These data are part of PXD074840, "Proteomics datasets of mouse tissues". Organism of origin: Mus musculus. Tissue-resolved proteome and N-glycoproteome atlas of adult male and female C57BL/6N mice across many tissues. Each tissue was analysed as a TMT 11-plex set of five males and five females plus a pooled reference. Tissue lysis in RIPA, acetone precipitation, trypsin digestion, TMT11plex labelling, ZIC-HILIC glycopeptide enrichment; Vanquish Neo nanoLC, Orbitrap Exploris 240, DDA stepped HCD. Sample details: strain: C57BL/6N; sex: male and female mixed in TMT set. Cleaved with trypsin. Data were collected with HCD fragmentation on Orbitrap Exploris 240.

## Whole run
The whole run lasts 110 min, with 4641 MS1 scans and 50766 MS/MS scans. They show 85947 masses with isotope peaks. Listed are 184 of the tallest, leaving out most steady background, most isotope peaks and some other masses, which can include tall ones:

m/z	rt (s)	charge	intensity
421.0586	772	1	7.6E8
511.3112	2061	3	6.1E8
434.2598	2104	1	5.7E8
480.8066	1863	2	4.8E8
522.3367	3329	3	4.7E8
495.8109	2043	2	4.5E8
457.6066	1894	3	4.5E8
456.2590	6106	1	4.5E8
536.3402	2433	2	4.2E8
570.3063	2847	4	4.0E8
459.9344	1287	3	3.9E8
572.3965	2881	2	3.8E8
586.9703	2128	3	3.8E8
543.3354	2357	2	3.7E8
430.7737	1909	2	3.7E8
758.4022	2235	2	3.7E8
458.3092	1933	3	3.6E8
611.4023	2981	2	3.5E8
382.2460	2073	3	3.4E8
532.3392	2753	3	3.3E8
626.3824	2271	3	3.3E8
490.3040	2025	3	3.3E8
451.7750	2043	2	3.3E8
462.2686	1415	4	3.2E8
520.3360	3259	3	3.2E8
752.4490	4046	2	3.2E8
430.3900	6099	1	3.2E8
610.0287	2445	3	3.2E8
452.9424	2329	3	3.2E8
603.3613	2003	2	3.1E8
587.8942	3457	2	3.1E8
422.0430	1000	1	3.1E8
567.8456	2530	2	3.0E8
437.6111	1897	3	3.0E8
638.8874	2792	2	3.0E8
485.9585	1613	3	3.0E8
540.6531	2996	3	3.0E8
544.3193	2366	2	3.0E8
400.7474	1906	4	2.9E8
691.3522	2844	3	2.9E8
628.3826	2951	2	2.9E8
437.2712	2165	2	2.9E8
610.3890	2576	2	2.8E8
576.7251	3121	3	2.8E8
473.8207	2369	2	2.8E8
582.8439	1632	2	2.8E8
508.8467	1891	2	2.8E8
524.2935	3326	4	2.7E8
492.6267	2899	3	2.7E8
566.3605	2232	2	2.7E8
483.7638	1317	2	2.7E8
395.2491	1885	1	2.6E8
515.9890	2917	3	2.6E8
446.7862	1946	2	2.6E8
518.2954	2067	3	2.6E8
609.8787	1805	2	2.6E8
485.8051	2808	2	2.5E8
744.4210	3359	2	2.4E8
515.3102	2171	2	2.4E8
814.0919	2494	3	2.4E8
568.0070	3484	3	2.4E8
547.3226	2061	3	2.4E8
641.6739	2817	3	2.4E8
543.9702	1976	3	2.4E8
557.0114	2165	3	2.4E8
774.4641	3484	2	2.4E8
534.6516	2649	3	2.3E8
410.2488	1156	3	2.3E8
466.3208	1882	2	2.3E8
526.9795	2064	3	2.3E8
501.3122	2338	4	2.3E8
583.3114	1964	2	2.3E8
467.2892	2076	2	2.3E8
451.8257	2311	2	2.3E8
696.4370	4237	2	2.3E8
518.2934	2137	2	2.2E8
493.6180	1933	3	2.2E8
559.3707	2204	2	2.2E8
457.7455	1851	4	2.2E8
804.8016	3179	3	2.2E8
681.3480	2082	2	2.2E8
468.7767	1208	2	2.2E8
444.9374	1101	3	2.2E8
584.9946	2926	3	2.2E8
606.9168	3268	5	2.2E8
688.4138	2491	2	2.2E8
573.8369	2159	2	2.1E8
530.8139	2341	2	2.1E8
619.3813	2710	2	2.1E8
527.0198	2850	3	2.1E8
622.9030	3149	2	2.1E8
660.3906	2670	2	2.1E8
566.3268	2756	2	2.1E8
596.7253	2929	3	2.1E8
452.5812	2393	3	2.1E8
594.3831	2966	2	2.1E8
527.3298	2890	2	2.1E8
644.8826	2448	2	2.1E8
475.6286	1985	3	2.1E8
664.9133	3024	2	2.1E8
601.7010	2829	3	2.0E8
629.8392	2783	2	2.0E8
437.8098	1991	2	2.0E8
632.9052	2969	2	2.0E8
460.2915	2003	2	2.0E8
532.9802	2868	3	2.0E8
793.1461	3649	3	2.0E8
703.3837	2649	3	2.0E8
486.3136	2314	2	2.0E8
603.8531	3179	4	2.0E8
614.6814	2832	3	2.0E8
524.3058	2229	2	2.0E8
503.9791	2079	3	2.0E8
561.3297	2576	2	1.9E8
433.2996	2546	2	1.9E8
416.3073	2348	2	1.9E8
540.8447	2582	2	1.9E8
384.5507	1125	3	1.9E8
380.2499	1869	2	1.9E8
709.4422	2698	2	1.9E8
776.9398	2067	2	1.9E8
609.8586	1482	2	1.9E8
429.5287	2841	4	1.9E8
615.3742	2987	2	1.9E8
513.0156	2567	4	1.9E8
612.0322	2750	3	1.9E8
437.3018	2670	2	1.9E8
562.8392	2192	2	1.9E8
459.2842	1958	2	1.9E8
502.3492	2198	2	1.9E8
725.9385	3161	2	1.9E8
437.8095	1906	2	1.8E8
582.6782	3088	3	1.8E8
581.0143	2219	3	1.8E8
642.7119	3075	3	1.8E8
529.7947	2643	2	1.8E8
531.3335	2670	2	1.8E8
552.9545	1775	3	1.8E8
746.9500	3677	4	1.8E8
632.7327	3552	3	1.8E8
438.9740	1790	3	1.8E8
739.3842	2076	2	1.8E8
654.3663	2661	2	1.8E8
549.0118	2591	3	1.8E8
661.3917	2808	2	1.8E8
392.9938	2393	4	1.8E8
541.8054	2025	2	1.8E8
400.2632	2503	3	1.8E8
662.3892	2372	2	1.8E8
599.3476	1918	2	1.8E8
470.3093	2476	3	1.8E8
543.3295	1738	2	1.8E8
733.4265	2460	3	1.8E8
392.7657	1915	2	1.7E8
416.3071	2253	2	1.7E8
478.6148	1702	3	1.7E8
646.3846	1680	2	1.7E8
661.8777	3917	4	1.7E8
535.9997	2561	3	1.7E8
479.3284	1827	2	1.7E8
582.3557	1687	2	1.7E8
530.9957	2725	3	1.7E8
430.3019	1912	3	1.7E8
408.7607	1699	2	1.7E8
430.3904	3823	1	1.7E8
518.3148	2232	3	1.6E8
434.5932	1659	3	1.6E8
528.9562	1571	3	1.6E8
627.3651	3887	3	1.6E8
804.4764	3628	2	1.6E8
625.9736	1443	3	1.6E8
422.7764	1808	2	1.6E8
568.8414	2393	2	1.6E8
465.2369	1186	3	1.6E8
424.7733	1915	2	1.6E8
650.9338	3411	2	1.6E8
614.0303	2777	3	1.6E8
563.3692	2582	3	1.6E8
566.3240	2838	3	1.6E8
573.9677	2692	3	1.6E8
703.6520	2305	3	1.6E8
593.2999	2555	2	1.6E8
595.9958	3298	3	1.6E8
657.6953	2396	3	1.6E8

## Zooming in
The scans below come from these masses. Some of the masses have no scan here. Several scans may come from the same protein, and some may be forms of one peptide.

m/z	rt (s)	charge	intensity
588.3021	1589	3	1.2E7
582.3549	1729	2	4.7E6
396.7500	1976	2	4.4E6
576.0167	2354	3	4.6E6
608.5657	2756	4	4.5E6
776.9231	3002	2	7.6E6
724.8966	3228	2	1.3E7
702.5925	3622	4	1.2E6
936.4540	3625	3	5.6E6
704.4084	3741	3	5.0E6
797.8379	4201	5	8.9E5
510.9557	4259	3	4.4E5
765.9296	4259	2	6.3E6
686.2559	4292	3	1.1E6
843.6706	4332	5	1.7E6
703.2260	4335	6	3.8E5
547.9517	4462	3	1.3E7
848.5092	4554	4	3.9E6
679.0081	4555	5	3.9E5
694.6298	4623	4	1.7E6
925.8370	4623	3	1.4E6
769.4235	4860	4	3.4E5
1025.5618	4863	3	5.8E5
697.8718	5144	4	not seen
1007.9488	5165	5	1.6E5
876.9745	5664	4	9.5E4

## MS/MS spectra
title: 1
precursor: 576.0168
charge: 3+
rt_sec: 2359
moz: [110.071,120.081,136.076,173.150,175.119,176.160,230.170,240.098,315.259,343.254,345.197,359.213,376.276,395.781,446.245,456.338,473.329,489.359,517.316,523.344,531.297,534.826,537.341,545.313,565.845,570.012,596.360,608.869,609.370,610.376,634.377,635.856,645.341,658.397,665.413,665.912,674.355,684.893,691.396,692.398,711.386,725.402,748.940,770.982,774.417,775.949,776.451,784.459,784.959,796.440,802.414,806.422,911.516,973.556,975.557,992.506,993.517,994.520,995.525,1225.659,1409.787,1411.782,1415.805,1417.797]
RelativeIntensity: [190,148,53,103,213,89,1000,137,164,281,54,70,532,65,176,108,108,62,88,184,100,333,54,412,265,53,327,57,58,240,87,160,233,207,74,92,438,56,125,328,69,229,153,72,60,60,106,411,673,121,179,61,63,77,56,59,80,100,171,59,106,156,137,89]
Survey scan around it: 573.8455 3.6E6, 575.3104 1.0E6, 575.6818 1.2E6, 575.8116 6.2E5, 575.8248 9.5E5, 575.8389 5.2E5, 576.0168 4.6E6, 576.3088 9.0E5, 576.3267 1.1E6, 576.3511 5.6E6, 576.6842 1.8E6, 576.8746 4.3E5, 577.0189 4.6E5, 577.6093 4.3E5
Suggested sequence: [TMT6plex]-IISDK[TMT6plex]DGYK[TMT6plex] [99%]
Protein: Dipeptidyl peptidase 4 (Dpp4, P28843)
Peaks accounted for: {"intact tag": 230.170, "y1": 376.276, "y5^2+": 534.826, "y8^2+": 692.398, "y3": 596.360, "b1": 343.254, "b6^2+": 565.845, "DK[TMT6plex]DG internal": 645.341, "b4": 658.397, "a1": 315.259, "y7^2+": 635.856, "b2": 456.338, "y4": 711.386, "p-18^3+": 570.012, "immonium Y": 136.076}

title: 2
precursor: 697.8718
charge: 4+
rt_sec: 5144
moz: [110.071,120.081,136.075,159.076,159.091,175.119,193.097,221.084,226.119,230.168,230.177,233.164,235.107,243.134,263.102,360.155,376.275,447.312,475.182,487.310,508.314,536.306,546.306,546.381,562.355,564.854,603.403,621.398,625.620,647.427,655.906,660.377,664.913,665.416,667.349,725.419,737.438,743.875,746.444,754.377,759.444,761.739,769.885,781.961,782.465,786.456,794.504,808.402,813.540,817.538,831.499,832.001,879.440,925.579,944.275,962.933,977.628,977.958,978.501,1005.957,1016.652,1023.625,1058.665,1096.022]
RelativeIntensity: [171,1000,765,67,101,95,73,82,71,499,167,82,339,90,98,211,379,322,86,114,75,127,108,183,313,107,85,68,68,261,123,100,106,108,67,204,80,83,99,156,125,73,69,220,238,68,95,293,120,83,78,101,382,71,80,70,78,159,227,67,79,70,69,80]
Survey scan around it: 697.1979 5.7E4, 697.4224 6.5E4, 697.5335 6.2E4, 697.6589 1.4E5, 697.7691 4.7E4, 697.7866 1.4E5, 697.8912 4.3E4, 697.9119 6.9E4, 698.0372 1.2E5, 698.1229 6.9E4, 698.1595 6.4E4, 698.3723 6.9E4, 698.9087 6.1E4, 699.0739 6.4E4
Suggested sequence: [TMT6plex]-QTSFDAVFLDPFDVC[Carbamidomethyl]GLTVAK[TMT6plex] [90%]
Protein: UDP-glucuronosyltransferase 1A7 (Ugt1a7, Q6ZQM8)
Peaks accounted for: {"immonium F": 120.081, "intact tag": 230.168, "b6": 879.440, "y1": 376.275, "y2": 447.312, "b5": 808.402, "y4": 647.427, "b7": 978.501, "DPF internal": 360.155, "y3": 546.381, "b3": 546.306, "DPFD internal": 475.182, "y6": 817.538}

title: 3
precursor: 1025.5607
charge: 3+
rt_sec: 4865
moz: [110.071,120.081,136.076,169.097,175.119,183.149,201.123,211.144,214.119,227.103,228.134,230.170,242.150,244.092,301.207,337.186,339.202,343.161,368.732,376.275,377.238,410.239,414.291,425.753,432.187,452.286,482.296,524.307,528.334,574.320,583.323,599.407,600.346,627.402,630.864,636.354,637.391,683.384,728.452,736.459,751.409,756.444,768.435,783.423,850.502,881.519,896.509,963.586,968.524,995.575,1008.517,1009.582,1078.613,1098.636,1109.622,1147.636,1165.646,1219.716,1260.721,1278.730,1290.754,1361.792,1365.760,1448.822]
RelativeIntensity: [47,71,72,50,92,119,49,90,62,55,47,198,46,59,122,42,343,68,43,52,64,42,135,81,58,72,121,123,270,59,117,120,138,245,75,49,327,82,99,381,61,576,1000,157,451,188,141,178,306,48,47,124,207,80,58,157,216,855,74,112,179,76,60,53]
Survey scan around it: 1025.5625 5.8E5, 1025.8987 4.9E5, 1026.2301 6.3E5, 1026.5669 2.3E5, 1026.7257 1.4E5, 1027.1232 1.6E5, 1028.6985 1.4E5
Suggested sequence: [TMT6plex]-FFIVNIDSLSSSSSAAPIQIPAPASVAR [99%]
Protein: Dipeptidyl peptidase 4 (Dpp4, P28843)
Peaks accounted for: {"y8": 768.435, "y12": 1219.716, "b5": 850.502, "b4": 736.459, "PIQ internal": 339.202, "b3": 637.391, "b8": 1165.646, "b7": 1078.613, "intact tag": 230.170, "y9": 881.519, "y13": 1290.754, "b6": 963.586, "b8-18": 1147.636, "y6": 600.346, "y10": 1009.582, "b2": 524.307, "PI-28 internal": 183.149, "y6-17": 583.323, "b9": 1278.730, "y1": 175.119, "PI internal": 211.144, "y14": 1361.792, "b9-18": 1260.721, "PIQI internal": 452.286, "immonium F": 120.081, "NID internal": 343.161, "b1": 377.238, "VN internal": 214.119, "y8-17": 751.409, "b10": 1365.760, "y15": 1448.822, "AP internal": 169.097, "SL internal": 201.123, "NI internal": 228.134, "IQ internal": 242.150, "APIQ internal": 410.239, "PAPA internal": 337.186}

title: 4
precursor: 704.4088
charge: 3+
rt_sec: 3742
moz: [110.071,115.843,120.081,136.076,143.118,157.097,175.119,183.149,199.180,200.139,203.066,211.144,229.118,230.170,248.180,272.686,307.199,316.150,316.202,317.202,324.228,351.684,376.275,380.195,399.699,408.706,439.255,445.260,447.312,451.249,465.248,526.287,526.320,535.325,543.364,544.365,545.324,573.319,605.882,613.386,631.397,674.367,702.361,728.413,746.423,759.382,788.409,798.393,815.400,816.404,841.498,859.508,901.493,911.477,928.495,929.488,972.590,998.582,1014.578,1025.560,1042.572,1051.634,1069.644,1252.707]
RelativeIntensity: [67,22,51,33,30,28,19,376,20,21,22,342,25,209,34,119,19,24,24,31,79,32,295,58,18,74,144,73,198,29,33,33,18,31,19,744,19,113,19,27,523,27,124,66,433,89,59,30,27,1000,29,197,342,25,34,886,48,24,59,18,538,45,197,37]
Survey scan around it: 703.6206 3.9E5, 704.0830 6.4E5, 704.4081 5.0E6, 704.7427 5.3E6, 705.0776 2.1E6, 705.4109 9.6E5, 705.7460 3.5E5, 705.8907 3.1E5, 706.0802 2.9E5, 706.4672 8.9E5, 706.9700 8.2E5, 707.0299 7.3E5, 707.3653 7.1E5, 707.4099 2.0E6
Suggested sequence: [TMT6plex]-SQQEGGILPLLDSPAK[TMT6plex] [99%]
Protein: UDP-glucuronosyltransferase 1A7 (Ugt1a7, Q6ZQM8)
Peaks accounted for: {"b6": 816.404, "b7": 929.488, "y3": 544.365, "b8": 1042.572, "y4": 631.397, "y5": 746.423, "LP-28 internal": 183.149, "a7": 901.493, "LP internal": 211.144, "y1": 376.275, "intact tag": 230.170, "y2": 447.312, "y6": 859.508, "y8": 1069.644, "PLLD internal": 439.255, "b4": 702.361, "y3^2+": 272.686, "b3": 573.319, "b5": 759.382, "ILP internal": 324.228, "b2": 445.260, "y5-18": 728.413, "a8": 1014.578, "a6": 788.409, "y7": 972.590, "y8-18": 1051.634, "b10": 1252.707, "PLLDS internal": 526.287, "b1": 317.202, "y8^2+": 535.325, "b6-18": 798.393, "y6-18": 841.498, "a4": 674.367, "y4-18": 613.386, "LD internal": 229.118, "b7-18": 911.477, "y4^2+": 316.202, "LDS internal": 316.150, "DS internal": 203.066, "a3": 545.324, "y4-18^2+": 307.199, "y8-18^2+": 526.320}

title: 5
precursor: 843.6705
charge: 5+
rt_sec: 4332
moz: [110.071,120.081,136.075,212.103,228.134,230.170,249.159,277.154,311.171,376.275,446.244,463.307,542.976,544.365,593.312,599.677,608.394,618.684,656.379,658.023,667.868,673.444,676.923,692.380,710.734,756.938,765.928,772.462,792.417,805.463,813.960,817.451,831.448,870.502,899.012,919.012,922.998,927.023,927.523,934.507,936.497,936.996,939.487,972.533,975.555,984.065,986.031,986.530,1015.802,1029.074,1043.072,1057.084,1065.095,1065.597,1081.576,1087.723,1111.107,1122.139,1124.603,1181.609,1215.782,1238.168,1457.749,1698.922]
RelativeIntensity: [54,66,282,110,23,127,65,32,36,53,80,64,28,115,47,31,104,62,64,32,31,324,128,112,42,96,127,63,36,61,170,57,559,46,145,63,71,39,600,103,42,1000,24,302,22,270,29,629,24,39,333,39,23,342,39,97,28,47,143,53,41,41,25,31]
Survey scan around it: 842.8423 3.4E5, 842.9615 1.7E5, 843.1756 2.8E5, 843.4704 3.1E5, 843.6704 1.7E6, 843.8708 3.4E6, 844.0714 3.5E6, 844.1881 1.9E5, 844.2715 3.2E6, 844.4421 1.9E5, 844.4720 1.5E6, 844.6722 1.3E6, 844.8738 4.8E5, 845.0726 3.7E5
Suggested sequence: [TMT6plex]-TDFVLEFPRPVMPNVIYIGGINC[Carbamidomethyl]HQGK[TMT6plex]PLSK[TMT6plex] [99%]
Protein: UDP-glucuronosyltransferase 1A7 (Ugt1a7, Q6ZQM8)
Peaks accounted for: {"b14^2+": 936.996, "b15^2+": 986.530, "y13^2+": 927.523, "b12^2+": 831.448, "y15^2+": 1065.597, "b16^2+": 1043.072, "y4": 673.444, "immonium Y": 136.075, "y14^2+": 984.065, "y10^2+": 813.960, "y12^2+": 899.012, "b17^2+": 1124.603, "y8^2+": 676.923, "intact tag": 230.170, "b11^2+": 765.928, "y6^2+": 544.365, "b4": 692.380, "PN internal": 212.103, "y7^2+": 608.394, "b6": 934.507, "y6": 1087.723, "y9^2+": 756.938, "b2": 446.244, "immonium F": 120.081, "IY-28 internal": 249.159, "y14^3+": 656.379, "y2": 463.307, "y13-17^2+": 919.012, "y13^3+": 618.684, "b5": 805.463, "immonium H": 110.071, "y1": 376.275, "y16^2+": 1122.139, "b3": 593.312, "y11^2+": 870.502, "y15^3+": 710.734, "b20^2+": 1238.168, "y7": 1215.782, "b7": 1081.576, "y15-17^2+": 1057.084, "PNV internal": 311.171, "IY internal": 277.154, "y12^3+": 599.677, "b9^2+": 667.868, "y10^3+": 542.976, "IN internal": 228.134, "y14-17^2+": 975.555}

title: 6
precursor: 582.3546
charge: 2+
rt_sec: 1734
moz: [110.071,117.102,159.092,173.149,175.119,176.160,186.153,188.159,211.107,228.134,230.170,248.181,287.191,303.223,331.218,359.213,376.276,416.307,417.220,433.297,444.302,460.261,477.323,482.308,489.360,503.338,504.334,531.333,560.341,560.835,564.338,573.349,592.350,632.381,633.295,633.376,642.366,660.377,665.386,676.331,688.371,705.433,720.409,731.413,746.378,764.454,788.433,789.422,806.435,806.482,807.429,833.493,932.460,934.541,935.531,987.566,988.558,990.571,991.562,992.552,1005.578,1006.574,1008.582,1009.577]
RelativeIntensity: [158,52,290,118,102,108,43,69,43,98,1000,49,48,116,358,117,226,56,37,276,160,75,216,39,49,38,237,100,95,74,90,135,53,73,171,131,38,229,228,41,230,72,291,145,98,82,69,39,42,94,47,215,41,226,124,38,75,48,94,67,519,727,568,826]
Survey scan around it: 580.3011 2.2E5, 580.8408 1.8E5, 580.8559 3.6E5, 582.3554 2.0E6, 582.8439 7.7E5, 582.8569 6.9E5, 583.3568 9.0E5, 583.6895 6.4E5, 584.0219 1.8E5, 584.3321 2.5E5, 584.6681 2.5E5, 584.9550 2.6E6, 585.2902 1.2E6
Suggested sequence: [TMT6plex]-TLSEAGK[TMT6plex] [99%]
Protein: Plastin-3 (Pls3, Q99K51)
Peaks accounted for: {"intact tag": 230.170, "b1": 331.218, "y5": 720.409, "y2": 433.297, "y3": 504.334, "b4": 660.377, "y1": 376.276, "y6": 833.493, "b2": 444.302, "b5": 731.413, "p-18^2+": 573.349, "y4": 633.376, "a1": 303.223, "b3": 531.333, "a4": 632.381, "b6": 788.433, "a2": 416.307, "a3": 503.338, "b4-18": 642.366}

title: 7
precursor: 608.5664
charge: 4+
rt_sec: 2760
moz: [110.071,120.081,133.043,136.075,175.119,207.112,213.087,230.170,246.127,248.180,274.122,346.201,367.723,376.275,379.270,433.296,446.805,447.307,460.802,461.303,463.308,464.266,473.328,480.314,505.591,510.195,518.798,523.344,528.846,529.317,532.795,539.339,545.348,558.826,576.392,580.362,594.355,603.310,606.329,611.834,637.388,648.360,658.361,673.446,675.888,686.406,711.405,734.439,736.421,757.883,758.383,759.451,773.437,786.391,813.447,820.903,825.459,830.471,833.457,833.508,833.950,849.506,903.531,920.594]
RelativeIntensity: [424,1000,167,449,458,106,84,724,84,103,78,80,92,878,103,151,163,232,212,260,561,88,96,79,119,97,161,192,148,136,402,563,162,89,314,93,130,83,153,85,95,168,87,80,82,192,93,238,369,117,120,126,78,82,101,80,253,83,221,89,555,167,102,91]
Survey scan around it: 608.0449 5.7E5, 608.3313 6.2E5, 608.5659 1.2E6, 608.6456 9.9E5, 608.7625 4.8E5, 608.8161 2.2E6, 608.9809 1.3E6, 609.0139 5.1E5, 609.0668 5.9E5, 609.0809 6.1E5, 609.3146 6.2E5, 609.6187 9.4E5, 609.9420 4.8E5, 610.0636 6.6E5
Suggested sequence: [TMT6plex]-FRPAEPHFTSDGSSFYK[TMT6plex] [99%]
Protein: Dipeptidyl peptidase 4 (Dpp4, P28843)
Peaks accounted for: {"immonium F": 120.081, "y1": 376.275, "intact tag": 230.170, "y2": 539.339, "immonium Y": 136.075, "immonium H": 110.071, "b7^2+": 532.795, "y3": 686.406, "b8^2+": 606.329, "b11^2+ M+1": 758.383, "b11^3+": 505.591, "b11^2+": 757.883, "b5-17": 813.447, "b6^2+": 464.266, "b5": 830.471, "b12^2+": 786.391, "b13-18^2+": 820.903, "y4": 773.437}

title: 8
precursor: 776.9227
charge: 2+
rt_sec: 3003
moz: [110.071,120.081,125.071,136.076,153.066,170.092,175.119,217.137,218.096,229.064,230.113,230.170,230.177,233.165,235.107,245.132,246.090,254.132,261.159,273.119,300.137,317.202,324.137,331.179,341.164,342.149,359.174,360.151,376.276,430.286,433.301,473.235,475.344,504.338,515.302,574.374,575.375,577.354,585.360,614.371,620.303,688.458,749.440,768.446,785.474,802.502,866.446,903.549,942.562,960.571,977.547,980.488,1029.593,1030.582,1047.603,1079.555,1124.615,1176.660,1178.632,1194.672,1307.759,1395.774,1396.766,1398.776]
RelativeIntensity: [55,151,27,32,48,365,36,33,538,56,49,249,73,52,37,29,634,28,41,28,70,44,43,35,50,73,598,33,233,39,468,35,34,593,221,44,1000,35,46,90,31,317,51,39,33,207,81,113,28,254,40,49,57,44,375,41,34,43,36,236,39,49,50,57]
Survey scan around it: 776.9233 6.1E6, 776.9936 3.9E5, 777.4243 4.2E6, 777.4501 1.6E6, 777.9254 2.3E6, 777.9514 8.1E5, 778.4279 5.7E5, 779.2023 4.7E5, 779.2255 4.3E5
Suggested sequence: none found

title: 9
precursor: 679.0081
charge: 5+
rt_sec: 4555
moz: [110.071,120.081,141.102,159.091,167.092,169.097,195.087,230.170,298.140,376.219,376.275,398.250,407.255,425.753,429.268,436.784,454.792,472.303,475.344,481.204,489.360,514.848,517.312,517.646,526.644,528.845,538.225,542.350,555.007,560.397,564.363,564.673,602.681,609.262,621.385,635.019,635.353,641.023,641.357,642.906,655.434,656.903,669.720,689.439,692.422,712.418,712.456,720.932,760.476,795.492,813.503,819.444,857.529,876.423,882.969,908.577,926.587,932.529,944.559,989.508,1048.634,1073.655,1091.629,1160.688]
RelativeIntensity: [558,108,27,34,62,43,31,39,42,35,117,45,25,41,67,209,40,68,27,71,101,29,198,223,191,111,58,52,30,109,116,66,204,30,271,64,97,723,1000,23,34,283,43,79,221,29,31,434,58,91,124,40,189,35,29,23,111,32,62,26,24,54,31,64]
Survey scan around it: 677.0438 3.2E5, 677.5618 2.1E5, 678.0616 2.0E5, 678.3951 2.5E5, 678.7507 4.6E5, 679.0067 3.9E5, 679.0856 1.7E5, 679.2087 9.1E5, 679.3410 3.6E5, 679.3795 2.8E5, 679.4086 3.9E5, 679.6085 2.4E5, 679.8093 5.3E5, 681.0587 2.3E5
Suggested sequence: [TMT6plex]-GHEVVVVVPEVSWQLTK[TMT6plex]PLNFVVK[TMT6plex] [60%]
Protein: UDP-glucuronosyltransferase 1A7 (Ugt1a7, Q6ZQM8), if the peptide is right
Peaks accounted for: {"immonium H": 110.071, "y1": 376.275, "immonium F": 120.081, "b6^2+": 425.753, "intact tag": 230.170, "b5^2+": 376.219, "immonium W": 159.091, "y2": 475.344, "b8": 1048.634}
Further peaks fit a co-eluting peptide: [TMT6plex]-YLPDTLLLEEC[Carbamidomethyl]GLLR (3+, m/z 678.71): b5 819.444, y7 876.423, b6 932.529, y8 989.508

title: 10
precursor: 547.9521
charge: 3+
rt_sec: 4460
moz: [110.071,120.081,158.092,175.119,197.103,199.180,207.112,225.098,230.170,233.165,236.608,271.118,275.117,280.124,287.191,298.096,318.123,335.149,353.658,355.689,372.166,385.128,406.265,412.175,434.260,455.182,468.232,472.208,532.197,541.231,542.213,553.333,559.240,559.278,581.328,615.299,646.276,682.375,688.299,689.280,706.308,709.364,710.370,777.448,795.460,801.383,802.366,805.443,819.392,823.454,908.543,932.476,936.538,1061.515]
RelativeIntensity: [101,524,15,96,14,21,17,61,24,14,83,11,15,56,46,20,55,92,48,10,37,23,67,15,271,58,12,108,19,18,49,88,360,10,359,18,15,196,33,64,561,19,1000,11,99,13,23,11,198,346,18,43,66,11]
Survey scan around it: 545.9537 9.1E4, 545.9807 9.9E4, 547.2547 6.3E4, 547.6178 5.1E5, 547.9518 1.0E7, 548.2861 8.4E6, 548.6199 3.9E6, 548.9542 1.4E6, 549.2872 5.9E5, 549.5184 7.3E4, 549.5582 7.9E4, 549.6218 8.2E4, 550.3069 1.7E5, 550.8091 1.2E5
Suggested sequence: [TMT6plex]-GFFELLFSHC[Carbamidomethyl]R [99%]
Protein: UDP-glucuronosyltransferase 1A7 (Ugt1a7, Q6ZQM8)
Peaks accounted for: {"b4": 710.370, "y5": 706.308, "immonium F": 120.081, "y4": 559.240, "b3": 581.328, "b5": 823.454, "b2": 434.260, "y6": 819.392, "a4": 682.375, "y3": 472.208, "immonium H": 110.071, "a5": 795.460, "y1": 175.119, "y2": 335.149, "a3": 553.333, "y3^2+": 236.608, "a2": 406.265, "b6": 936.538, "y5-17": 689.280, "SH internal": 225.098, "y3-17": 455.182, "y4^2+": 280.124, "y2-17": 318.123, "y4-17": 542.213, "y5^2+": 353.658, "b1": 287.191, "y7": 932.476, "FSH internal": 372.166, "y5-18": 688.299, "intact tag": 230.170, "y6-17": 802.366, "SHC[Carbamidomethyl] internal": 385.128, "HC[Carbamidomethyl] internal": 298.096, "FSHC[Carbamidomethyl] internal": 532.197, "y4-18": 541.231, "a6": 908.543, "y1-17": 158.092, "SH-28 internal": 197.103, "y6-18": 801.383, "y4-18^2+": 271.118, "b5-18": 805.443, "y8": 1061.515}

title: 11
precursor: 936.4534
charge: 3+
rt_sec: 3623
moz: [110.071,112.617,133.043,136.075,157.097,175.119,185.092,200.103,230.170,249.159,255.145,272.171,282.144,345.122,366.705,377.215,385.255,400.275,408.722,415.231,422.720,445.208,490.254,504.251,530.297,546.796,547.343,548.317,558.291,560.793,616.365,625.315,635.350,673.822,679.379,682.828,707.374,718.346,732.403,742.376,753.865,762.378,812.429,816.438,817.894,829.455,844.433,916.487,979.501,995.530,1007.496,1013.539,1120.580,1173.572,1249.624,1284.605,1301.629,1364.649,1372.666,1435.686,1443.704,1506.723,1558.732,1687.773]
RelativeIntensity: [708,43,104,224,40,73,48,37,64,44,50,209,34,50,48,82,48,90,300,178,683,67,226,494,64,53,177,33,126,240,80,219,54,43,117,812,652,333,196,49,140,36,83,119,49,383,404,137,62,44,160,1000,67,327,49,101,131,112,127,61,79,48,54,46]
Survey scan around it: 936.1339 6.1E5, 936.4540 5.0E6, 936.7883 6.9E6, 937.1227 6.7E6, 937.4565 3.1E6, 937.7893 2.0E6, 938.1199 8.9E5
Suggested sequence: [TMT6plex]-GIFC[Carbamidomethyl]HYLEDAAQC[Carbamidomethyl]PSPPSYIPR [99%]
Protein: UDP-glucuronosyltransferase 1A7 (Ugt1a7, Q6ZQM8)
Peaks accounted for: {"y9": 1013.539, "b9^2+": 682.828, "immonium H": 110.071, "b5^2+": 422.720, "b4": 707.374, "b6^2+": 504.251, "b5": 844.433, "y7": 829.455, "b10^2+": 718.346, "y10": 1173.572, "b7^2+": 560.793, "immonium Y": 136.075, "b8^2+": 625.315, "y2": 272.171, "y6": 732.403, "y7^2+": 415.231, "b3": 547.343, "b6": 1007.496, "b11^2+": 753.865, "y8": 916.487, "y11": 1301.629, "y12": 1372.666, "PPSYI internal": 558.291, "a5": 816.438, "a4": 679.379, "b9": 1364.649, "immonium C(cam)": 133.043, "y11-17": 1284.605, "b2": 400.275, "y7-17": 812.429, "y13": 1443.704, "y1": 175.119, "PPSY internal": 445.208, "b7": 1120.580, "intact tag": 230.170, "a6": 979.501, "b10": 1435.686, "y14": 1558.732, "y5": 635.350, "C[Carbamidomethyl]PS internal": 345.122, "y2-17": 255.145, "b8": 1249.624, "b12^2+": 817.894, "y3": 385.255, "PS internal": 185.092, "y6^2+": 366.705, "b11": 1506.723, "y15": 1687.773, "y9-18": 995.530, "b9-18^2+": 673.822, "PS-28 internal": 157.097, "AQ internal": 200.103, "PSP internal": 282.144, "y4": 548.317}

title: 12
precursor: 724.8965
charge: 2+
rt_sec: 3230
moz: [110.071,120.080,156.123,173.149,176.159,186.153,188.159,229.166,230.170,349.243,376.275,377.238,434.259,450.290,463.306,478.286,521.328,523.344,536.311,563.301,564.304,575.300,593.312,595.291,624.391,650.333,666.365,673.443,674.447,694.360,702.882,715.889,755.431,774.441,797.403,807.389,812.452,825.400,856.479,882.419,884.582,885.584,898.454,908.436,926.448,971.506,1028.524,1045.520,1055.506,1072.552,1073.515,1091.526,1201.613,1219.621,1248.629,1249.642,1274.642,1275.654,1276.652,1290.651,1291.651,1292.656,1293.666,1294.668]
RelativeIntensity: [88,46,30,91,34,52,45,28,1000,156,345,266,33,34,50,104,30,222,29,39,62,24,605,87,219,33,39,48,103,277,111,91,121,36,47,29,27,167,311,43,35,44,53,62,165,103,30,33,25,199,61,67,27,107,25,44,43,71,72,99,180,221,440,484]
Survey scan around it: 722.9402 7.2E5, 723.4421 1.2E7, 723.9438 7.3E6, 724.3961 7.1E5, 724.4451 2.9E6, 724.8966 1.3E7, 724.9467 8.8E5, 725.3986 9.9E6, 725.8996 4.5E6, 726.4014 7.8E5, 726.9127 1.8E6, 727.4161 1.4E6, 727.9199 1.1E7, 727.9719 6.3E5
Suggested sequence: [TMT6plex]-FTDTMTFK[TMT6plex] [99%]
Protein: UDP-glucuronosyltransferase 1A7 (Ugt1a7, Q6ZQM8)
Peaks accounted for: {"intact tag": 230.170, "b3": 593.312, "y1": 376.275, "y5": 856.479, "b4": 694.360, "b1": 377.238, "y2": 523.344, "y3": 624.391, "y7": 1072.552, "b5": 825.400, "b6": 926.448, "a1": 349.243, "y4": 755.431, "b2": 478.286, "y6": 971.506, "p-18^2+": 715.889, "b6-18": 908.436, "b7": 1073.515, "a6": 898.454, "a5": 797.403, "immonium F": 120.080, "a4": 666.365, "a2": 450.290, "a7": 1045.520, "b5-18": 807.389, "b7-18": 1055.506, "b3-18": 575.300}

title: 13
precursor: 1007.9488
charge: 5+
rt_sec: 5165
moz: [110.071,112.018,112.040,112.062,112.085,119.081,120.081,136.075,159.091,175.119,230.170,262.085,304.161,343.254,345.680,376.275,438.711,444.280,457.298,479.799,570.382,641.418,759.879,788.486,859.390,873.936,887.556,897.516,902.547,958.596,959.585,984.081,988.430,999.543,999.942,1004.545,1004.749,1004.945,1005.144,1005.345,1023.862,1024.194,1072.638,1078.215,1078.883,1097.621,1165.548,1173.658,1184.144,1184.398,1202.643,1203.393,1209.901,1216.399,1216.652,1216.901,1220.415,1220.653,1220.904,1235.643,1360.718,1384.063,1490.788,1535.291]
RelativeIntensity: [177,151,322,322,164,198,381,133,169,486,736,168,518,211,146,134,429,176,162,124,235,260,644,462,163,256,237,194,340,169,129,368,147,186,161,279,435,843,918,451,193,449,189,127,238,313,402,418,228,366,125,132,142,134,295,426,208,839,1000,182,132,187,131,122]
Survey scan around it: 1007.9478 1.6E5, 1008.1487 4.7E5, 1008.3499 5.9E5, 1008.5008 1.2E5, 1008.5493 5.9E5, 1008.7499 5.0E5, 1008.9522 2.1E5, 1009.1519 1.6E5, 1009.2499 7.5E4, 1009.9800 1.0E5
Suggested sequence: [TMT6plex]-LNLAFVANLFNK[TMT6plex]YPALTK[TMT6plex]PENQDIDWTLLEGETREER [90%]
Protein: Plastin-3 (Pls3, Q99K51)
Peaks accounted for: {"p-17^5+ M+3": 1005.144, "p-17^5+ M+2": 1004.945, "intact tag": 230.170, "y12^2+": 759.879, "y2": 304.161, "y1": 175.119, "b5": 788.486, "y24^3+ M+1": 1024.194, "p-17^5+ M+1": 1004.749, "y7^2+": 438.711, "y19^2+": 1165.548, "immonium F": 120.081, "b13^2+": 984.081, "b12^2+": 902.547, "p-17^5+": 1004.545, "b4": 641.418, "y14^2+": 873.936, "b6": 887.556, "b3": 570.382, "b1": 343.254, "y24^3+": 1023.862, "b8": 1072.638, "b7": 958.596, "immonium W": 159.091, "y7-17": 859.390, "b2": 457.298, "y8-17": 988.430, "y5^2+": 345.680, "immonium Y": 136.075, "y25^3+": 1078.215, "y24^2+": 1535.291}

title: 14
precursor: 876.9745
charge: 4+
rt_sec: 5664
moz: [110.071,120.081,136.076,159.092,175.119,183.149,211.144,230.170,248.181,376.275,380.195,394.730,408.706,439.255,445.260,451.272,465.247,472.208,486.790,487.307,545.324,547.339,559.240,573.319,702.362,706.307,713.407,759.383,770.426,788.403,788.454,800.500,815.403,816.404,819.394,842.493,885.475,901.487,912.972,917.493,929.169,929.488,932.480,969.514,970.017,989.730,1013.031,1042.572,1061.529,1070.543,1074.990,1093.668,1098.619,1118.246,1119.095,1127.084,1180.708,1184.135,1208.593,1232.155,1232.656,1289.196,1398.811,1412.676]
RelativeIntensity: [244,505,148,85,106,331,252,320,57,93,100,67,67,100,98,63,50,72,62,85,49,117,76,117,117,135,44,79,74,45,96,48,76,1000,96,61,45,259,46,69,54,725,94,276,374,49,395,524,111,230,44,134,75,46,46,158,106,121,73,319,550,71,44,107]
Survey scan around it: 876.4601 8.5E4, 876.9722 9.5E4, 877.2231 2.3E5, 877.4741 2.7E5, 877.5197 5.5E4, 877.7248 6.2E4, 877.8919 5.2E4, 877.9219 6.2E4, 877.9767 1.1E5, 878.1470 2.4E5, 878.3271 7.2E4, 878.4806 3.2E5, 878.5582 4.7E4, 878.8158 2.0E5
Against scan 4, the neutral mass is about 1393.66 Da heavier. Recurring here: that scan's b2, b3, b4, b5, b6, b7 and b8. Moved by the same mass, divided by the ion's charge: scan 4's y3^2+ to 969.514 (y14^2+ here), y4^2+ to 1013.031 (y15^2+ here), y8^2+ to 1232.155 (y19^2+ here).
Suggested sequence: [TMT6plex]-SQQEGGILPLLDSPAK[TMT6plex]GFFELLFSHC[Carbamidomethyl]R [99%]
Protein: UDP-glucuronosyltransferase 1A7 (Ugt1a7, Q6ZQM8)
Peaks accounted for: {"b6": 816.404, "b7": 929.488, "y19^2+ M+1": 1232.656, "b8": 1042.572, "immonium F": 120.081, "y15^2+": 1013.031, "y14^2+ M+1": 970.017, "LP-28 internal": 183.149, "intact tag": 230.170, "y19^2+": 1232.155, "y14^2+": 969.514, "a7": 901.487, "LP internal": 211.144, "immonium H": 110.071, "y16^2+": 1070.543, "y17^2+": 1127.084, "y5": 706.307, "b4": 702.362, "b3": 573.319, "y11": 1412.676, "y1": 175.119, "PLLD internal": 439.255, "b2": 445.260, "y6": 819.394, "y7": 932.480, "b5": 759.383, "y4": 559.240, "y9": 1208.593, "y3": 472.208, "a3": 545.324, "y12^2+": 885.475}

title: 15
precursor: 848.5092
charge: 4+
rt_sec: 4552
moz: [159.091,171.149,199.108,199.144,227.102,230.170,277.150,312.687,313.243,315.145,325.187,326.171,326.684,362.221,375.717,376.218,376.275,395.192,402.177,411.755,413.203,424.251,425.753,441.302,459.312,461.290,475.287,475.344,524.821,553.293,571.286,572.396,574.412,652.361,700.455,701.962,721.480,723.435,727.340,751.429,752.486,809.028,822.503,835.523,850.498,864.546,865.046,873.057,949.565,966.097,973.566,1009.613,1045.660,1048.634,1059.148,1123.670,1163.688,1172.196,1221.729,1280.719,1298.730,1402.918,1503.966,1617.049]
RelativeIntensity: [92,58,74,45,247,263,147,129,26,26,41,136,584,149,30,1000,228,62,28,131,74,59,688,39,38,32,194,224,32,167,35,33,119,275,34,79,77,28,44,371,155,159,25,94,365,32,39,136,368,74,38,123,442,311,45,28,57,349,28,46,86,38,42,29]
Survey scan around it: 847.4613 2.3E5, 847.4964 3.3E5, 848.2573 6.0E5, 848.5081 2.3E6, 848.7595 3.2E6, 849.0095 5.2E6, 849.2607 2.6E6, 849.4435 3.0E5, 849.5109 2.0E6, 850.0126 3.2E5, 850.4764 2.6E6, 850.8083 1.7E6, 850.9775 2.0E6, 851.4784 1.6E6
Suggested sequence: [TMT6plex]-GHEVVVVVPEVSWQLTK[TMT6plex]PLNFVVK[TMT6plex] [99%]
Protein: UDP-glucuronosyltransferase 1A7 (Ugt1a7, Q6ZQM8)
Peaks accounted for: {"b5^2+": 376.218, "b6^2+": 425.753, "b4^2+": 326.684, "y7": 1045.660, "b5": 751.429, "b7": 949.565, "b6": 850.498, "y16^2+": 1172.196, "b8": 1048.634, "b4": 652.361, "intact tag": 230.170, "PE internal": 227.102, "y1": 376.275, "y2": 475.344, "b7^2+": 475.287, "b3": 553.293, "y10^2+": 809.028, "y9^2+": 752.486, "b3^2+": 277.150, "VPE internal": 326.171, "y11^2+": 873.057, "y13^2+": 1009.613, "y3": 574.412, "y5": 835.523, "immonium W": 159.091, "y8^2+": 701.962, "y4": 721.480, "y12^2+": 966.097, "PE-28 internal": 199.108, "PEVS internal": 413.203, "b2": 424.251, "VV-28 internal": 171.149, "y16-17^2+": 1163.688, "VV internal": 199.144, "y14^2+": 1059.148, "PEVSWQ internal": 727.340, "y9": 1503.966, "PLN internal": 325.187, "y11-17^2+ M+1": 865.046, "TK[TMT6plex]-18 internal": 441.302, "TK[TMT6plex] internal": 459.312, "y8": 1402.918, "QLTK[TMT6plex] internal": 700.455, "LTK[TMT6plex] internal": 572.396, "y11-17^2+": 864.546, "b8^2+": 524.821, "y10": 1617.049, "a5": 723.435, "SWQ internal": 402.177, "y17^2+": 1221.729, "y15^2+": 1123.670, "WQ internal": 315.145, "a6": 822.503}

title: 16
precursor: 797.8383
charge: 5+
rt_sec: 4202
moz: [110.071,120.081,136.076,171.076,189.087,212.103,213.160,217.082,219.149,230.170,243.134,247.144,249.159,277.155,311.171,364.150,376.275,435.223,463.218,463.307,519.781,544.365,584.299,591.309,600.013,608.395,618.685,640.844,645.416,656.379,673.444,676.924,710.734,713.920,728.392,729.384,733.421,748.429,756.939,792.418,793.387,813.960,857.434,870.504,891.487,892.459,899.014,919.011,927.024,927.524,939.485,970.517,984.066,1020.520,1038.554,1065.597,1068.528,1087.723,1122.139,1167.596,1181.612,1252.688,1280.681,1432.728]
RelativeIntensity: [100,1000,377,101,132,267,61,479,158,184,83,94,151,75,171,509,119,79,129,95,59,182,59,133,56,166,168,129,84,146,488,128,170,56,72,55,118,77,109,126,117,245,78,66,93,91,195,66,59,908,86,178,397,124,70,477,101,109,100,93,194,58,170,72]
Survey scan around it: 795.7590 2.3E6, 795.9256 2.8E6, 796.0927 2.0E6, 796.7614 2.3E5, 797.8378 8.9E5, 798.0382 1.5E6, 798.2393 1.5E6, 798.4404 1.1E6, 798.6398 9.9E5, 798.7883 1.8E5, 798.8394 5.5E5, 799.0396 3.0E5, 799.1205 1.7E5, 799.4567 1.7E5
Against scan 5, this peptide measures about 229.16 Da lighter. The peaks in common include scan 5's y12^2+, y13^2+, y13^3+, y14^2+, y14^3+, y15^2+, y15^3+ and y16^2+. Moved by the same mass: scan 5's b2 to 217.082, b3 to 364.150, b4 to 463.218.
Suggested sequence: TDFVLEFPRPVMPNVIYIGGINC[Carbamidomethyl]HQGK[TMT6plex]PLSK[TMT6plex] [99%]
Protein: UDP-glucuronosyltransferase 1A7 (Ugt1a7, Q6ZQM8)
Peaks accounted for: {"immonium F": 120.081, "y13^2+": 927.524, "b3": 364.150, "y4": 673.444, "b2": 217.082, "y15^2+": 1065.597, "y14^2+": 984.066, "immonium Y": 136.076, "PN internal": 212.103, "y10^2+": 813.960, "y12^2+": 899.014, "intact tag": 230.170, "y6^2+": 544.365, "PNV internal": 311.171, "y15^3+": 710.734, "y13^3+": 618.685, "y7^2+": 608.395, "FV-28 internal": 219.149, "IY-28 internal": 249.159, "y14^3+": 656.379, "a2": 189.087, "b4": 463.218, "y8^2+": 676.924, "y1": 376.275, "y9^2+": 756.939, "y6": 1087.723, "immonium H": 110.071, "y16^2+": 1122.139, "y2": 463.307, "FV internal": 247.144, "LE internal": 243.134, "a4": 435.223, "y16^3+": 748.429, "IY internal": 277.155, "b12": 1432.728, "y13-17^2+": 919.011, "y11^2+": 870.504, "VL internal": 213.160}

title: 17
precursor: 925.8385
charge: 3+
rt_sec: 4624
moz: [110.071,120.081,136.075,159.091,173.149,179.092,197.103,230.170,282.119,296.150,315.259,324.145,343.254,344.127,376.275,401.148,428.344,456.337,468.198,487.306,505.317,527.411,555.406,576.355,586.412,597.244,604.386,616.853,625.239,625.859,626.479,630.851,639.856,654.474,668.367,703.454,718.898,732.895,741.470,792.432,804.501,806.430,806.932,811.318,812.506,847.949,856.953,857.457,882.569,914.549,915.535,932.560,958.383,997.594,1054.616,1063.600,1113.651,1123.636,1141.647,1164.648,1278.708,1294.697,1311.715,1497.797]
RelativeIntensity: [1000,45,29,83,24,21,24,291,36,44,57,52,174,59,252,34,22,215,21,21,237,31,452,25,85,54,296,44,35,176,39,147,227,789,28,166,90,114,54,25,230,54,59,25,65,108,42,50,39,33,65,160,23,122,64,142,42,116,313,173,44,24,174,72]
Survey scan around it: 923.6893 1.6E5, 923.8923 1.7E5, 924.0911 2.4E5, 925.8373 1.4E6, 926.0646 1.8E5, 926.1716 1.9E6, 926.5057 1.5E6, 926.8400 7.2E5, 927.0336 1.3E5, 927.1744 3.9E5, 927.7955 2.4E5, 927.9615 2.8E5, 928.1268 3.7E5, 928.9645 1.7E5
Suggested sequence: [TMT6plex]-LLVVPMDGSHWFTMQTVVEK[TMT6plex] [99%]
Protein: UDP-glucuronosyltransferase 1A7 (Ugt1a7, Q6ZQM8)
Peaks accounted for: {"immonium H": 110.071, "b4": 654.474, "b3": 555.406, "b9": 1141.647, "y3": 604.386, "intact tag": 230.170, "y1": 376.275, "y2": 505.317, "y5": 804.501, "b10^2+": 639.856, "b2": 456.337, "b1": 343.254, "y9": 1311.715, "y8": 1164.648, "y4": 703.454, "y6": 932.560, "b10-18^2+": 630.851, "y7": 1063.600, "b7": 997.594, "b9-18": 1123.636, "b11^2+": 732.895, "b13-18^2+": 847.949, "immonium W": 159.091, "y10": 1497.797, "y6-17": 915.535, "b8": 1054.616, "b12^2+ M+1": 806.932, "PMD internal": 344.127, "a1": 315.259, "b12^2+": 806.430, "HW internal": 324.145, "b13^2+ M+1": 857.457, "immonium F": 120.081, "b10": 1278.708, "HW-28 internal": 296.150, "b13^2+": 856.953, "a9": 1113.651, "b6": 882.569, "a4": 626.479, "GSH internal": 282.119, "PMDGSH internal": 625.239, "PMDG internal": 401.148, "y6-18": 914.549, "a3": 527.411, "y9-17": 1294.697, "a2": 428.344, "GSHW internal": 468.198, "y2-18": 487.306}

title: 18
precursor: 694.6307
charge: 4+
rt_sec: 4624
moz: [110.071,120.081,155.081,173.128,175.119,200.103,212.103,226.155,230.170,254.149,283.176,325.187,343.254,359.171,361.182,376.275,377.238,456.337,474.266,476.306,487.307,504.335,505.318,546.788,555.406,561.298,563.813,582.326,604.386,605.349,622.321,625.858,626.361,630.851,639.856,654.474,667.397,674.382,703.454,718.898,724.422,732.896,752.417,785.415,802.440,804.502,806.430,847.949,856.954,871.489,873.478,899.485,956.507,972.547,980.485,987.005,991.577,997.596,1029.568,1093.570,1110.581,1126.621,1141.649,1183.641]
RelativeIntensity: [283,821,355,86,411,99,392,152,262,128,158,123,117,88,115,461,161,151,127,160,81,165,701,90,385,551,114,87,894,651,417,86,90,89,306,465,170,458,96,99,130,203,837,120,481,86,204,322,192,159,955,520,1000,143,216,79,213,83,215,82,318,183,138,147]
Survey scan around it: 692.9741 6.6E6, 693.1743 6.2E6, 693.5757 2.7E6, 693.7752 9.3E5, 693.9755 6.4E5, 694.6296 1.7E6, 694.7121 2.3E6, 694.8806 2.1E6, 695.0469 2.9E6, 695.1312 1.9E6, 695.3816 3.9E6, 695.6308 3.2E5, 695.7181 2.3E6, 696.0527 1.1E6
The same neutral mass as scan 17, at another charge and at about the same time. Recurring here: that scan's b11^2+, b12^2+, b13^2+, y1, y2, y3, y4 and y5.
Suggested sequence: [TMT6plex]-LLVVPMDGSHWFTMQTVVEK[TMT6plex] [99%]
Protein: UDP-glucuronosyltransferase 1A7 (Ugt1a7, Q6ZQM8)
Peaks accounted for: {"y3": 604.386, "immonium F": 120.081, "y2": 505.318, "b4": 654.474, "y1": 376.275, "b3": 555.406, "b13-18^2+": 847.949, "b10^2+": 639.856, "immonium H": 110.071, "intact tag": 230.170, "b12^2+": 806.430, "b11^2+": 732.896, "b13^2+": 856.954, "b2": 456.337, "b9": 1141.649, "b1": 343.254, "y4": 703.454, "b10-18^2+": 630.851, "y5": 804.502, "b7": 997.596, "y2-18": 487.307}

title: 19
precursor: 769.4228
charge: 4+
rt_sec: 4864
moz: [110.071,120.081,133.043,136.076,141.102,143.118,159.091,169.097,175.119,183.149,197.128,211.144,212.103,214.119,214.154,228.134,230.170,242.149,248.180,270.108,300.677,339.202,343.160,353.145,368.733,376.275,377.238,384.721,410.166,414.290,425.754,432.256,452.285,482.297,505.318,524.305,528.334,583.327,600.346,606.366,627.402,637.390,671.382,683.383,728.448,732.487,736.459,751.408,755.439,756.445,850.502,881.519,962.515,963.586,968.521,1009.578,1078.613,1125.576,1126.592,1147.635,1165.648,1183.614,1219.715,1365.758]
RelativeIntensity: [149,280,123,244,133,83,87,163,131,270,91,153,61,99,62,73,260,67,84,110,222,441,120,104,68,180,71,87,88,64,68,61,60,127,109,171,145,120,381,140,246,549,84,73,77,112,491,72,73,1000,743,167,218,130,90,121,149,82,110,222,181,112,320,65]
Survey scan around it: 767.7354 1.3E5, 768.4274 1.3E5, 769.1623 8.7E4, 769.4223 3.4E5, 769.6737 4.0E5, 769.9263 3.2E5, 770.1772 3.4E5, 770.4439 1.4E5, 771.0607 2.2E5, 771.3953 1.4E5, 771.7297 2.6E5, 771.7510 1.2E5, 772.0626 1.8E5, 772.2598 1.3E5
Same neutral mass as scan 3, at another charge and at about the same time. Shared peaks include that scan's b7, b8, b10, y1, y6, y9, y10 and y12.
Suggested sequence: [TMT6plex]-FFIVNIDSLSSSSSAAPIQIPAPASVAR [99%]
Protein: Dipeptidyl peptidase 4 (Dpp4, P28843)
Peaks accounted for: {"b5": 850.502, "b3": 637.390, "b4": 736.459, "PIQ internal": 339.202, "y6": 600.346, "y12": 1219.715, "immonium F": 120.081, "PI-28 internal": 183.149, "intact tag": 230.170, "y6^2+": 300.677, "b8-18": 1147.635, "b8": 1165.648, "b2": 524.305, "y9": 881.519, "AP internal": 169.097, "PI internal": 211.144, "b7": 1078.613, "AP-28 internal": 141.102, "y1": 175.119, "b6": 963.586, "y10": 1009.578, "NID internal": 343.160, "VN internal": 214.119, "y8^2+": 384.721, "y7": 671.382, "NI internal": 228.134, "y8-17": 751.408, "b1": 377.238, "IQ internal": 242.149, "b10": 1365.758, "IQ-28 internal": 214.154, "y4": 432.256, "PIQI internal": 452.285}

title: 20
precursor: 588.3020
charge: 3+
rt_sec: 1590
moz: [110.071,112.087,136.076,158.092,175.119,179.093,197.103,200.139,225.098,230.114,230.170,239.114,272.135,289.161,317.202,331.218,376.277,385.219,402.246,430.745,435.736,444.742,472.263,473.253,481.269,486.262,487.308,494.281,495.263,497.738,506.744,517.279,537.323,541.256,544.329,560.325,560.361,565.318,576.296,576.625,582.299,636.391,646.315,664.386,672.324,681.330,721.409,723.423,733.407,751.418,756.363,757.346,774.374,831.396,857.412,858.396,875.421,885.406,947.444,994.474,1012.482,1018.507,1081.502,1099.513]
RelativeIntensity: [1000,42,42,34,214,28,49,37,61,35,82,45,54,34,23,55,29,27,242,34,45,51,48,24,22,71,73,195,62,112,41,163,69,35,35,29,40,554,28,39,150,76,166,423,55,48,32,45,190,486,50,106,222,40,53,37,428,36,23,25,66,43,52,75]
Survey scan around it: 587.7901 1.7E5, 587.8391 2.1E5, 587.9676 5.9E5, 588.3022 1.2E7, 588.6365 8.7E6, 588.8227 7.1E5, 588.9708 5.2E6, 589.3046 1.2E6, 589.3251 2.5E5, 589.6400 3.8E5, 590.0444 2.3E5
Suggested sequence: [TMT6plex]-TYAVSHTQEDLNR [99%]
Protein: UDP-glucuronosyltransferase 1A7 (Ugt1a7, Q6ZQM8)
Peaks accounted for: {"immonium H": 110.071, "b3": 565.318, "b5": 751.418, "y7": 875.421, "b4": 664.386, "y3": 402.246, "y6": 774.374, "y1": 175.119, "b2": 494.281, "b5-18": 733.407, "y5": 646.315, "p-18^3+": 582.299, "y8-18^2+": 497.738, "y6-17": 757.346, "intact tag": 230.170, "a4": 636.391, "y9": 1099.513, "b7-18^2+": 486.262, "a3": 537.323, "y8": 1012.482, "b7^2+": 495.263, "SH internal": 225.098, "b1": 331.218, "b10-18^2+": 672.324, "y2-17": 272.135, "y7-18": 857.412, "y9-18": 1081.502, "b6^2+": 444.742, "y6-18": 756.363, "SH-28 internal": 197.103, "b10^2+": 681.330, "HT internal": 239.114, "a5": 723.423, "b6-18^2+": 435.736, "immonium R-17": 112.087, "immonium Y": 136.076, "y8^2+": 506.744, "y7-17": 858.396, "y9-18^2+": 541.256, "TQ internal": 230.114, "y2": 289.161, "y1-17": 158.092, "y3-17": 385.219, "y8-18": 994.474}

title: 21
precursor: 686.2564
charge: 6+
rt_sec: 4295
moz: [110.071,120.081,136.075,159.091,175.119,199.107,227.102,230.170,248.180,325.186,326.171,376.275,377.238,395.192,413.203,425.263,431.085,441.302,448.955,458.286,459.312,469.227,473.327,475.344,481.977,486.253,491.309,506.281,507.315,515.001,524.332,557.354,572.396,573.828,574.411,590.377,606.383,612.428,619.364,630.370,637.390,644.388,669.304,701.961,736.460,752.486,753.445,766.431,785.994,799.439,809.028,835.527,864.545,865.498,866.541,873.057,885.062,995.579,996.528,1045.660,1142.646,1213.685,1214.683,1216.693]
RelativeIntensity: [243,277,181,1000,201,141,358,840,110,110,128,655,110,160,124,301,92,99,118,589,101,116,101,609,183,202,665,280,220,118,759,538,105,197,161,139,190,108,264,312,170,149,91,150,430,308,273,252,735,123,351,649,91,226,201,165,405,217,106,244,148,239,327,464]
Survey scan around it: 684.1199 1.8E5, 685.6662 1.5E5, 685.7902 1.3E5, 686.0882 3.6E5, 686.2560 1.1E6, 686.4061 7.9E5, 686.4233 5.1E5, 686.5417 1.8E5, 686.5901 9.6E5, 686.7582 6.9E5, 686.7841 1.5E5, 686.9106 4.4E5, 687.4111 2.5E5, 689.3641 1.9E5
Suggested sequence: [TMT6plex]-LLHK[TMT6plex]GHEVVVVVPEVSWQLTK[TMT6plex]PLNFVVK[TMT6plex] with an M+1 precursor [99%]
Protein: UDP-glucuronosyltransferase 1A7 (Ugt1a7, Q6ZQM8)
Peaks accounted for: {"immonium W": 159.091, "intact tag": 230.170, "b10^3+": 524.332, "b10^2+": 785.994, "b9^3+": 491.309, "y1": 376.275, "y5": 835.527, "y2": 475.344, "b8^3+": 458.286, "b11^3+": 557.354, "b9^2+": 736.460, "b12^2+": 885.062, "PE internal": 227.102, "y10^2+": 809.028, "y9^2+": 752.486, "b7^3+": 425.263, "immonium F": 120.081, "y7": 1045.660, "immonium H": 110.071, "b7^2+": 637.390, "y11^2+": 873.057, "y3": 574.411, "y8^2+": 701.961, "PE-28 internal": 199.107, "b12^3+": 590.377, "VPE internal": 326.171, "PEVS internal": 413.203, "PLN internal": 325.186, "LTK[TMT6plex] internal": 572.396, "TK[TMT6plex] internal": 459.312, "TK[TMT6plex]-18 internal": 441.302, "y11-17^2+": 864.545}

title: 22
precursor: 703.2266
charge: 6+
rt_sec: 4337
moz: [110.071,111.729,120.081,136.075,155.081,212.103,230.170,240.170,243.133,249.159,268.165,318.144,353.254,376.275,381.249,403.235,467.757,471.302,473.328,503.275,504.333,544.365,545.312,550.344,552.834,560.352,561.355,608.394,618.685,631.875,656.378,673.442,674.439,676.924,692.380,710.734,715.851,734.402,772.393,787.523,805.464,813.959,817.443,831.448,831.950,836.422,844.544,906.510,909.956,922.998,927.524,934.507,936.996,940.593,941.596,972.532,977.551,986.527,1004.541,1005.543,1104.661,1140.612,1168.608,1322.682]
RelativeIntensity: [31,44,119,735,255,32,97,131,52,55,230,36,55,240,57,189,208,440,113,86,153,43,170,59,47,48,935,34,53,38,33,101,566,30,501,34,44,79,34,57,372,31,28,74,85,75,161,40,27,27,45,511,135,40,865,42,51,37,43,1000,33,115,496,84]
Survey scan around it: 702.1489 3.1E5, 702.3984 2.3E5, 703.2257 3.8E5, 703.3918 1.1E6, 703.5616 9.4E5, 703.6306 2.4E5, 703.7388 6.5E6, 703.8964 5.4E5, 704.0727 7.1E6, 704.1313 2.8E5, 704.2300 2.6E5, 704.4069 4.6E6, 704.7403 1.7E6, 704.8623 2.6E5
The same neutral mass as scan 5, in a different charge state and at about the same time. Shared peaks include that scan's y6^2+, y7^2+, y8^2+, y10^2+, y13^2+, y13^3+, y14^3+ and y15^3+.
Suggested sequence: [TMT6plex]-TDFVLEFPRPVMPNVIYIGGINC[Carbamidomethyl]HQGK[TMT6plex]PLSK[TMT6plex] [95%]
Protein: UDP-glucuronosyltransferase 1A7 (Ugt1a7, Q6ZQM8)
Peaks accounted for: {"immonium Y": 136.075, "b6": 934.507, "b4": 692.380, "b5": 805.464, "y1": 376.275, "b14^2+": 936.996, "immonium F": 120.081, "y4": 673.442, "intact tag": 230.170, "b12^2+ M+1": 831.950, "b12^2+": 831.448, "y13^3+": 618.685, "y13^2+": 927.524, "y6^2+": 544.365, "a6": 906.510, "b15^2+": 986.527, "y7^2+": 608.394, "y15^3+": 710.734, "y14^3+": 656.378, "immonium H": 110.071, "y10^2+": 813.959, "y8^2+": 676.924}
Further peaks fit a co-eluting peptide: [TMT6plex]-TVDFLEAYPGILGQK[TMT6plex] (3+, m/z 703.74): y2 504.333, b3 545.312, y3 561.355, y4 674.439, y5 787.523, y6 844.544, y7 941.596, b7 1005.543, y8 1104.661, b8 1168.608, b10 1322.682

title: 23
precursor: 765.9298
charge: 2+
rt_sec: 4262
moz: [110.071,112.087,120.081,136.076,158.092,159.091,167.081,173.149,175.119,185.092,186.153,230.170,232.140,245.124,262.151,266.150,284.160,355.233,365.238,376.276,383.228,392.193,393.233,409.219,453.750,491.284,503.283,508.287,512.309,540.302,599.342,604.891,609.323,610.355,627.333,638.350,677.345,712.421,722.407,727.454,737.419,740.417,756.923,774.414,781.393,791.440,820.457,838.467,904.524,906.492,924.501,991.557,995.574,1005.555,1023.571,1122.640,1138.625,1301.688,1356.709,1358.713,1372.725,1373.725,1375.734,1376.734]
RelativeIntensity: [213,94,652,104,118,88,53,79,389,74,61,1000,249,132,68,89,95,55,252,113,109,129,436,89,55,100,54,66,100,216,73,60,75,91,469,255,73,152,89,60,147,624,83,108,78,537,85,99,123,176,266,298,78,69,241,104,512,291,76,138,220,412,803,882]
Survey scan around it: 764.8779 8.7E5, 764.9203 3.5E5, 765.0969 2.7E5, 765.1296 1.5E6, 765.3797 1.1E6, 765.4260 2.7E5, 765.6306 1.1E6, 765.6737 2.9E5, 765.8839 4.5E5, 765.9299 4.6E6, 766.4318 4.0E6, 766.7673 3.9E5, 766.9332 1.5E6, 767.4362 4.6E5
Suggested sequence: [TMT6plex]-YFSLPSVVFSR [99%]
Protein: UDP-glucuronosyltransferase 1A7 (Ugt1a7, Q6ZQM8)
Peaks accounted for: {"intact tag": 230.170, "immonium F": 120.081, "b4": 740.417, "y7": 791.440, "y10": 1138.625, "b3": 627.333, "b1": 393.233, "y1": 175.119, "y9": 991.557, "b6": 924.501, "a1": 365.238, "b7": 1023.571, "b2": 540.302, "b6-18": 906.492, "a4": 712.421, "y2-17": 245.124, "y3-17": 392.193, "y8": 904.524, "y1-17": 158.092, "PSVV internal": 383.228, "y7-17": 774.414, "b8": 1122.640, "immonium Y": 136.076, "a2": 512.309, "PSV internal": 284.160, "immonium R-17": 112.087, "PSV-18 internal": 266.150, "y3": 409.219, "b4-18": 722.407, "p-18^2+": 756.923, "a7": 995.574, "b3-18": 609.323, "PS internal": 185.092, "a3": 599.342, "b7-18": 1005.555, "y2": 262.151, "y4": 508.287, "PS-18 internal": 167.081}

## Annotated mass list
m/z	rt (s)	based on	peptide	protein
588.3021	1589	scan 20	[TMT6plex]-TYAVSHTQEDLNR	Ugt1a7
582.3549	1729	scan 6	[TMT6plex]-TLSEAGK[TMT6plex]	Pls3
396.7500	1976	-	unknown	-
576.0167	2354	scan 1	[TMT6plex]-IISDK[TMT6plex]DGYK[TMT6plex]	Dpp4
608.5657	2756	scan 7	[TMT6plex]-FRPAEPHFTSDGSSFYK[TMT6plex]	Dpp4
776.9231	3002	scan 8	unknown	-
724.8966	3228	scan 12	[TMT6plex]-FTDTMTFK[TMT6plex]	Ugt1a7
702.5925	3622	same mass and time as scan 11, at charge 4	[TMT6plex]-GIFC[Carbamidomethyl]HYLEDAAQC[Carbamidomethyl]PSPPSYIPR	Ugt1a7
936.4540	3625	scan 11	[TMT6plex]-GIFC[Carbamidomethyl]HYLEDAAQC[Carbamidomethyl]PSPPSYIPR	Ugt1a7
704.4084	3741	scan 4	[TMT6plex]-SQQEGGILPLLDSPAK[TMT6plex]	Ugt1a7
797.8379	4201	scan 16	TDFVLEFPRPVMPNVIYIGGINC[Carbamidomethyl]HQGK[TMT6plex]PLSK[TMT6plex]	Ugt1a7
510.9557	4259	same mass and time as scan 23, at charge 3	[TMT6plex]-YFSLPSVVFSR	Ugt1a7
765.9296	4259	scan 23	[TMT6plex]-YFSLPSVVFSR	Ugt1a7
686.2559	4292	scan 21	[TMT6plex]-LLHK[TMT6plex]GHEVVVVVPEVSWQLTK[TMT6plex]PLNFVVK[TMT6plex] with an M+1 precursor	Ugt1a7
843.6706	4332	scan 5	[TMT6plex]-TDFVLEFPRPVMPNVIYIGGINC[Carbamidomethyl]HQGK[TMT6plex]PLSK[TMT6plex]	Ugt1a7
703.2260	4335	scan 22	[TMT6plex]-TDFVLEFPRPVMPNVIYIGGINC[Carbamidomethyl]HQGK[TMT6plex]PLSK[TMT6plex]	Ugt1a7
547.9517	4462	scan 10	[TMT6plex]-GFFELLFSHC[Carbamidomethyl]R	Ugt1a7
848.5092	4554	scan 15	[TMT6plex]-GHEVVVVVPEVSWQLTK[TMT6plex]PLNFVVK[TMT6plex]	Ugt1a7
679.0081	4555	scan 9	[TMT6plex]-GHEVVVVVPEVSWQLTK[TMT6plex]PLNFVVK[TMT6plex] (uncertain)	Ugt1a7, if the peptide is right
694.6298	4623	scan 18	[TMT6plex]-LLVVPMDGSHWFTMQTVVEK[TMT6plex]	Ugt1a7
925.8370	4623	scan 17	[TMT6plex]-LLVVPMDGSHWFTMQTVVEK[TMT6plex]	Ugt1a7
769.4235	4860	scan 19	[TMT6plex]-FFIVNIDSLSSSSSAAPIQIPAPASVAR	Dpp4
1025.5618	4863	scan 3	[TMT6plex]-FFIVNIDSLSSSSSAAPIQIPAPASVAR	Dpp4
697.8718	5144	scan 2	[TMT6plex]-QTSFDAVFLDPFDVC[Carbamidomethyl]GLTVAK[TMT6plex]	Ugt1a7
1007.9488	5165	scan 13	[TMT6plex]-LNLAFVANLFNK[TMT6plex]YPALTK[TMT6plex]PENQDIDWTLLEGETREER	Pls3
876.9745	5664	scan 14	[TMT6plex]-SQQEGGILPLLDSPAK[TMT6plex]GFFELLFSHC[Carbamidomethyl]R	Ugt1a7

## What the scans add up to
- Scans 1, 3, 7 and 19: 3 peptides of Dipeptidyl peptidase 4 (Dpp4, P28843). These scans cover residues 262-289 and 351-376 of its 760 residues.
- Scans 2, 4, 5, 10, 11, 12, 14, 15, 16, 17, 18, 20, 21, 22 and 23: 12 peptides of UDP-glucuronosyltransferase 1A7 (Ugt1a7, Q6ZQM8). These scans cover residues 28-88, 100-126, 140-193, 198-205 and 256-286 of its 531 residues. Scan 9 may belong here too.
- Scans 6 and 13: 2 peptides of Plastin-3 (Pls3, Q99K51). These scans cover residues 365-401 and 531-537 of its 630 residues.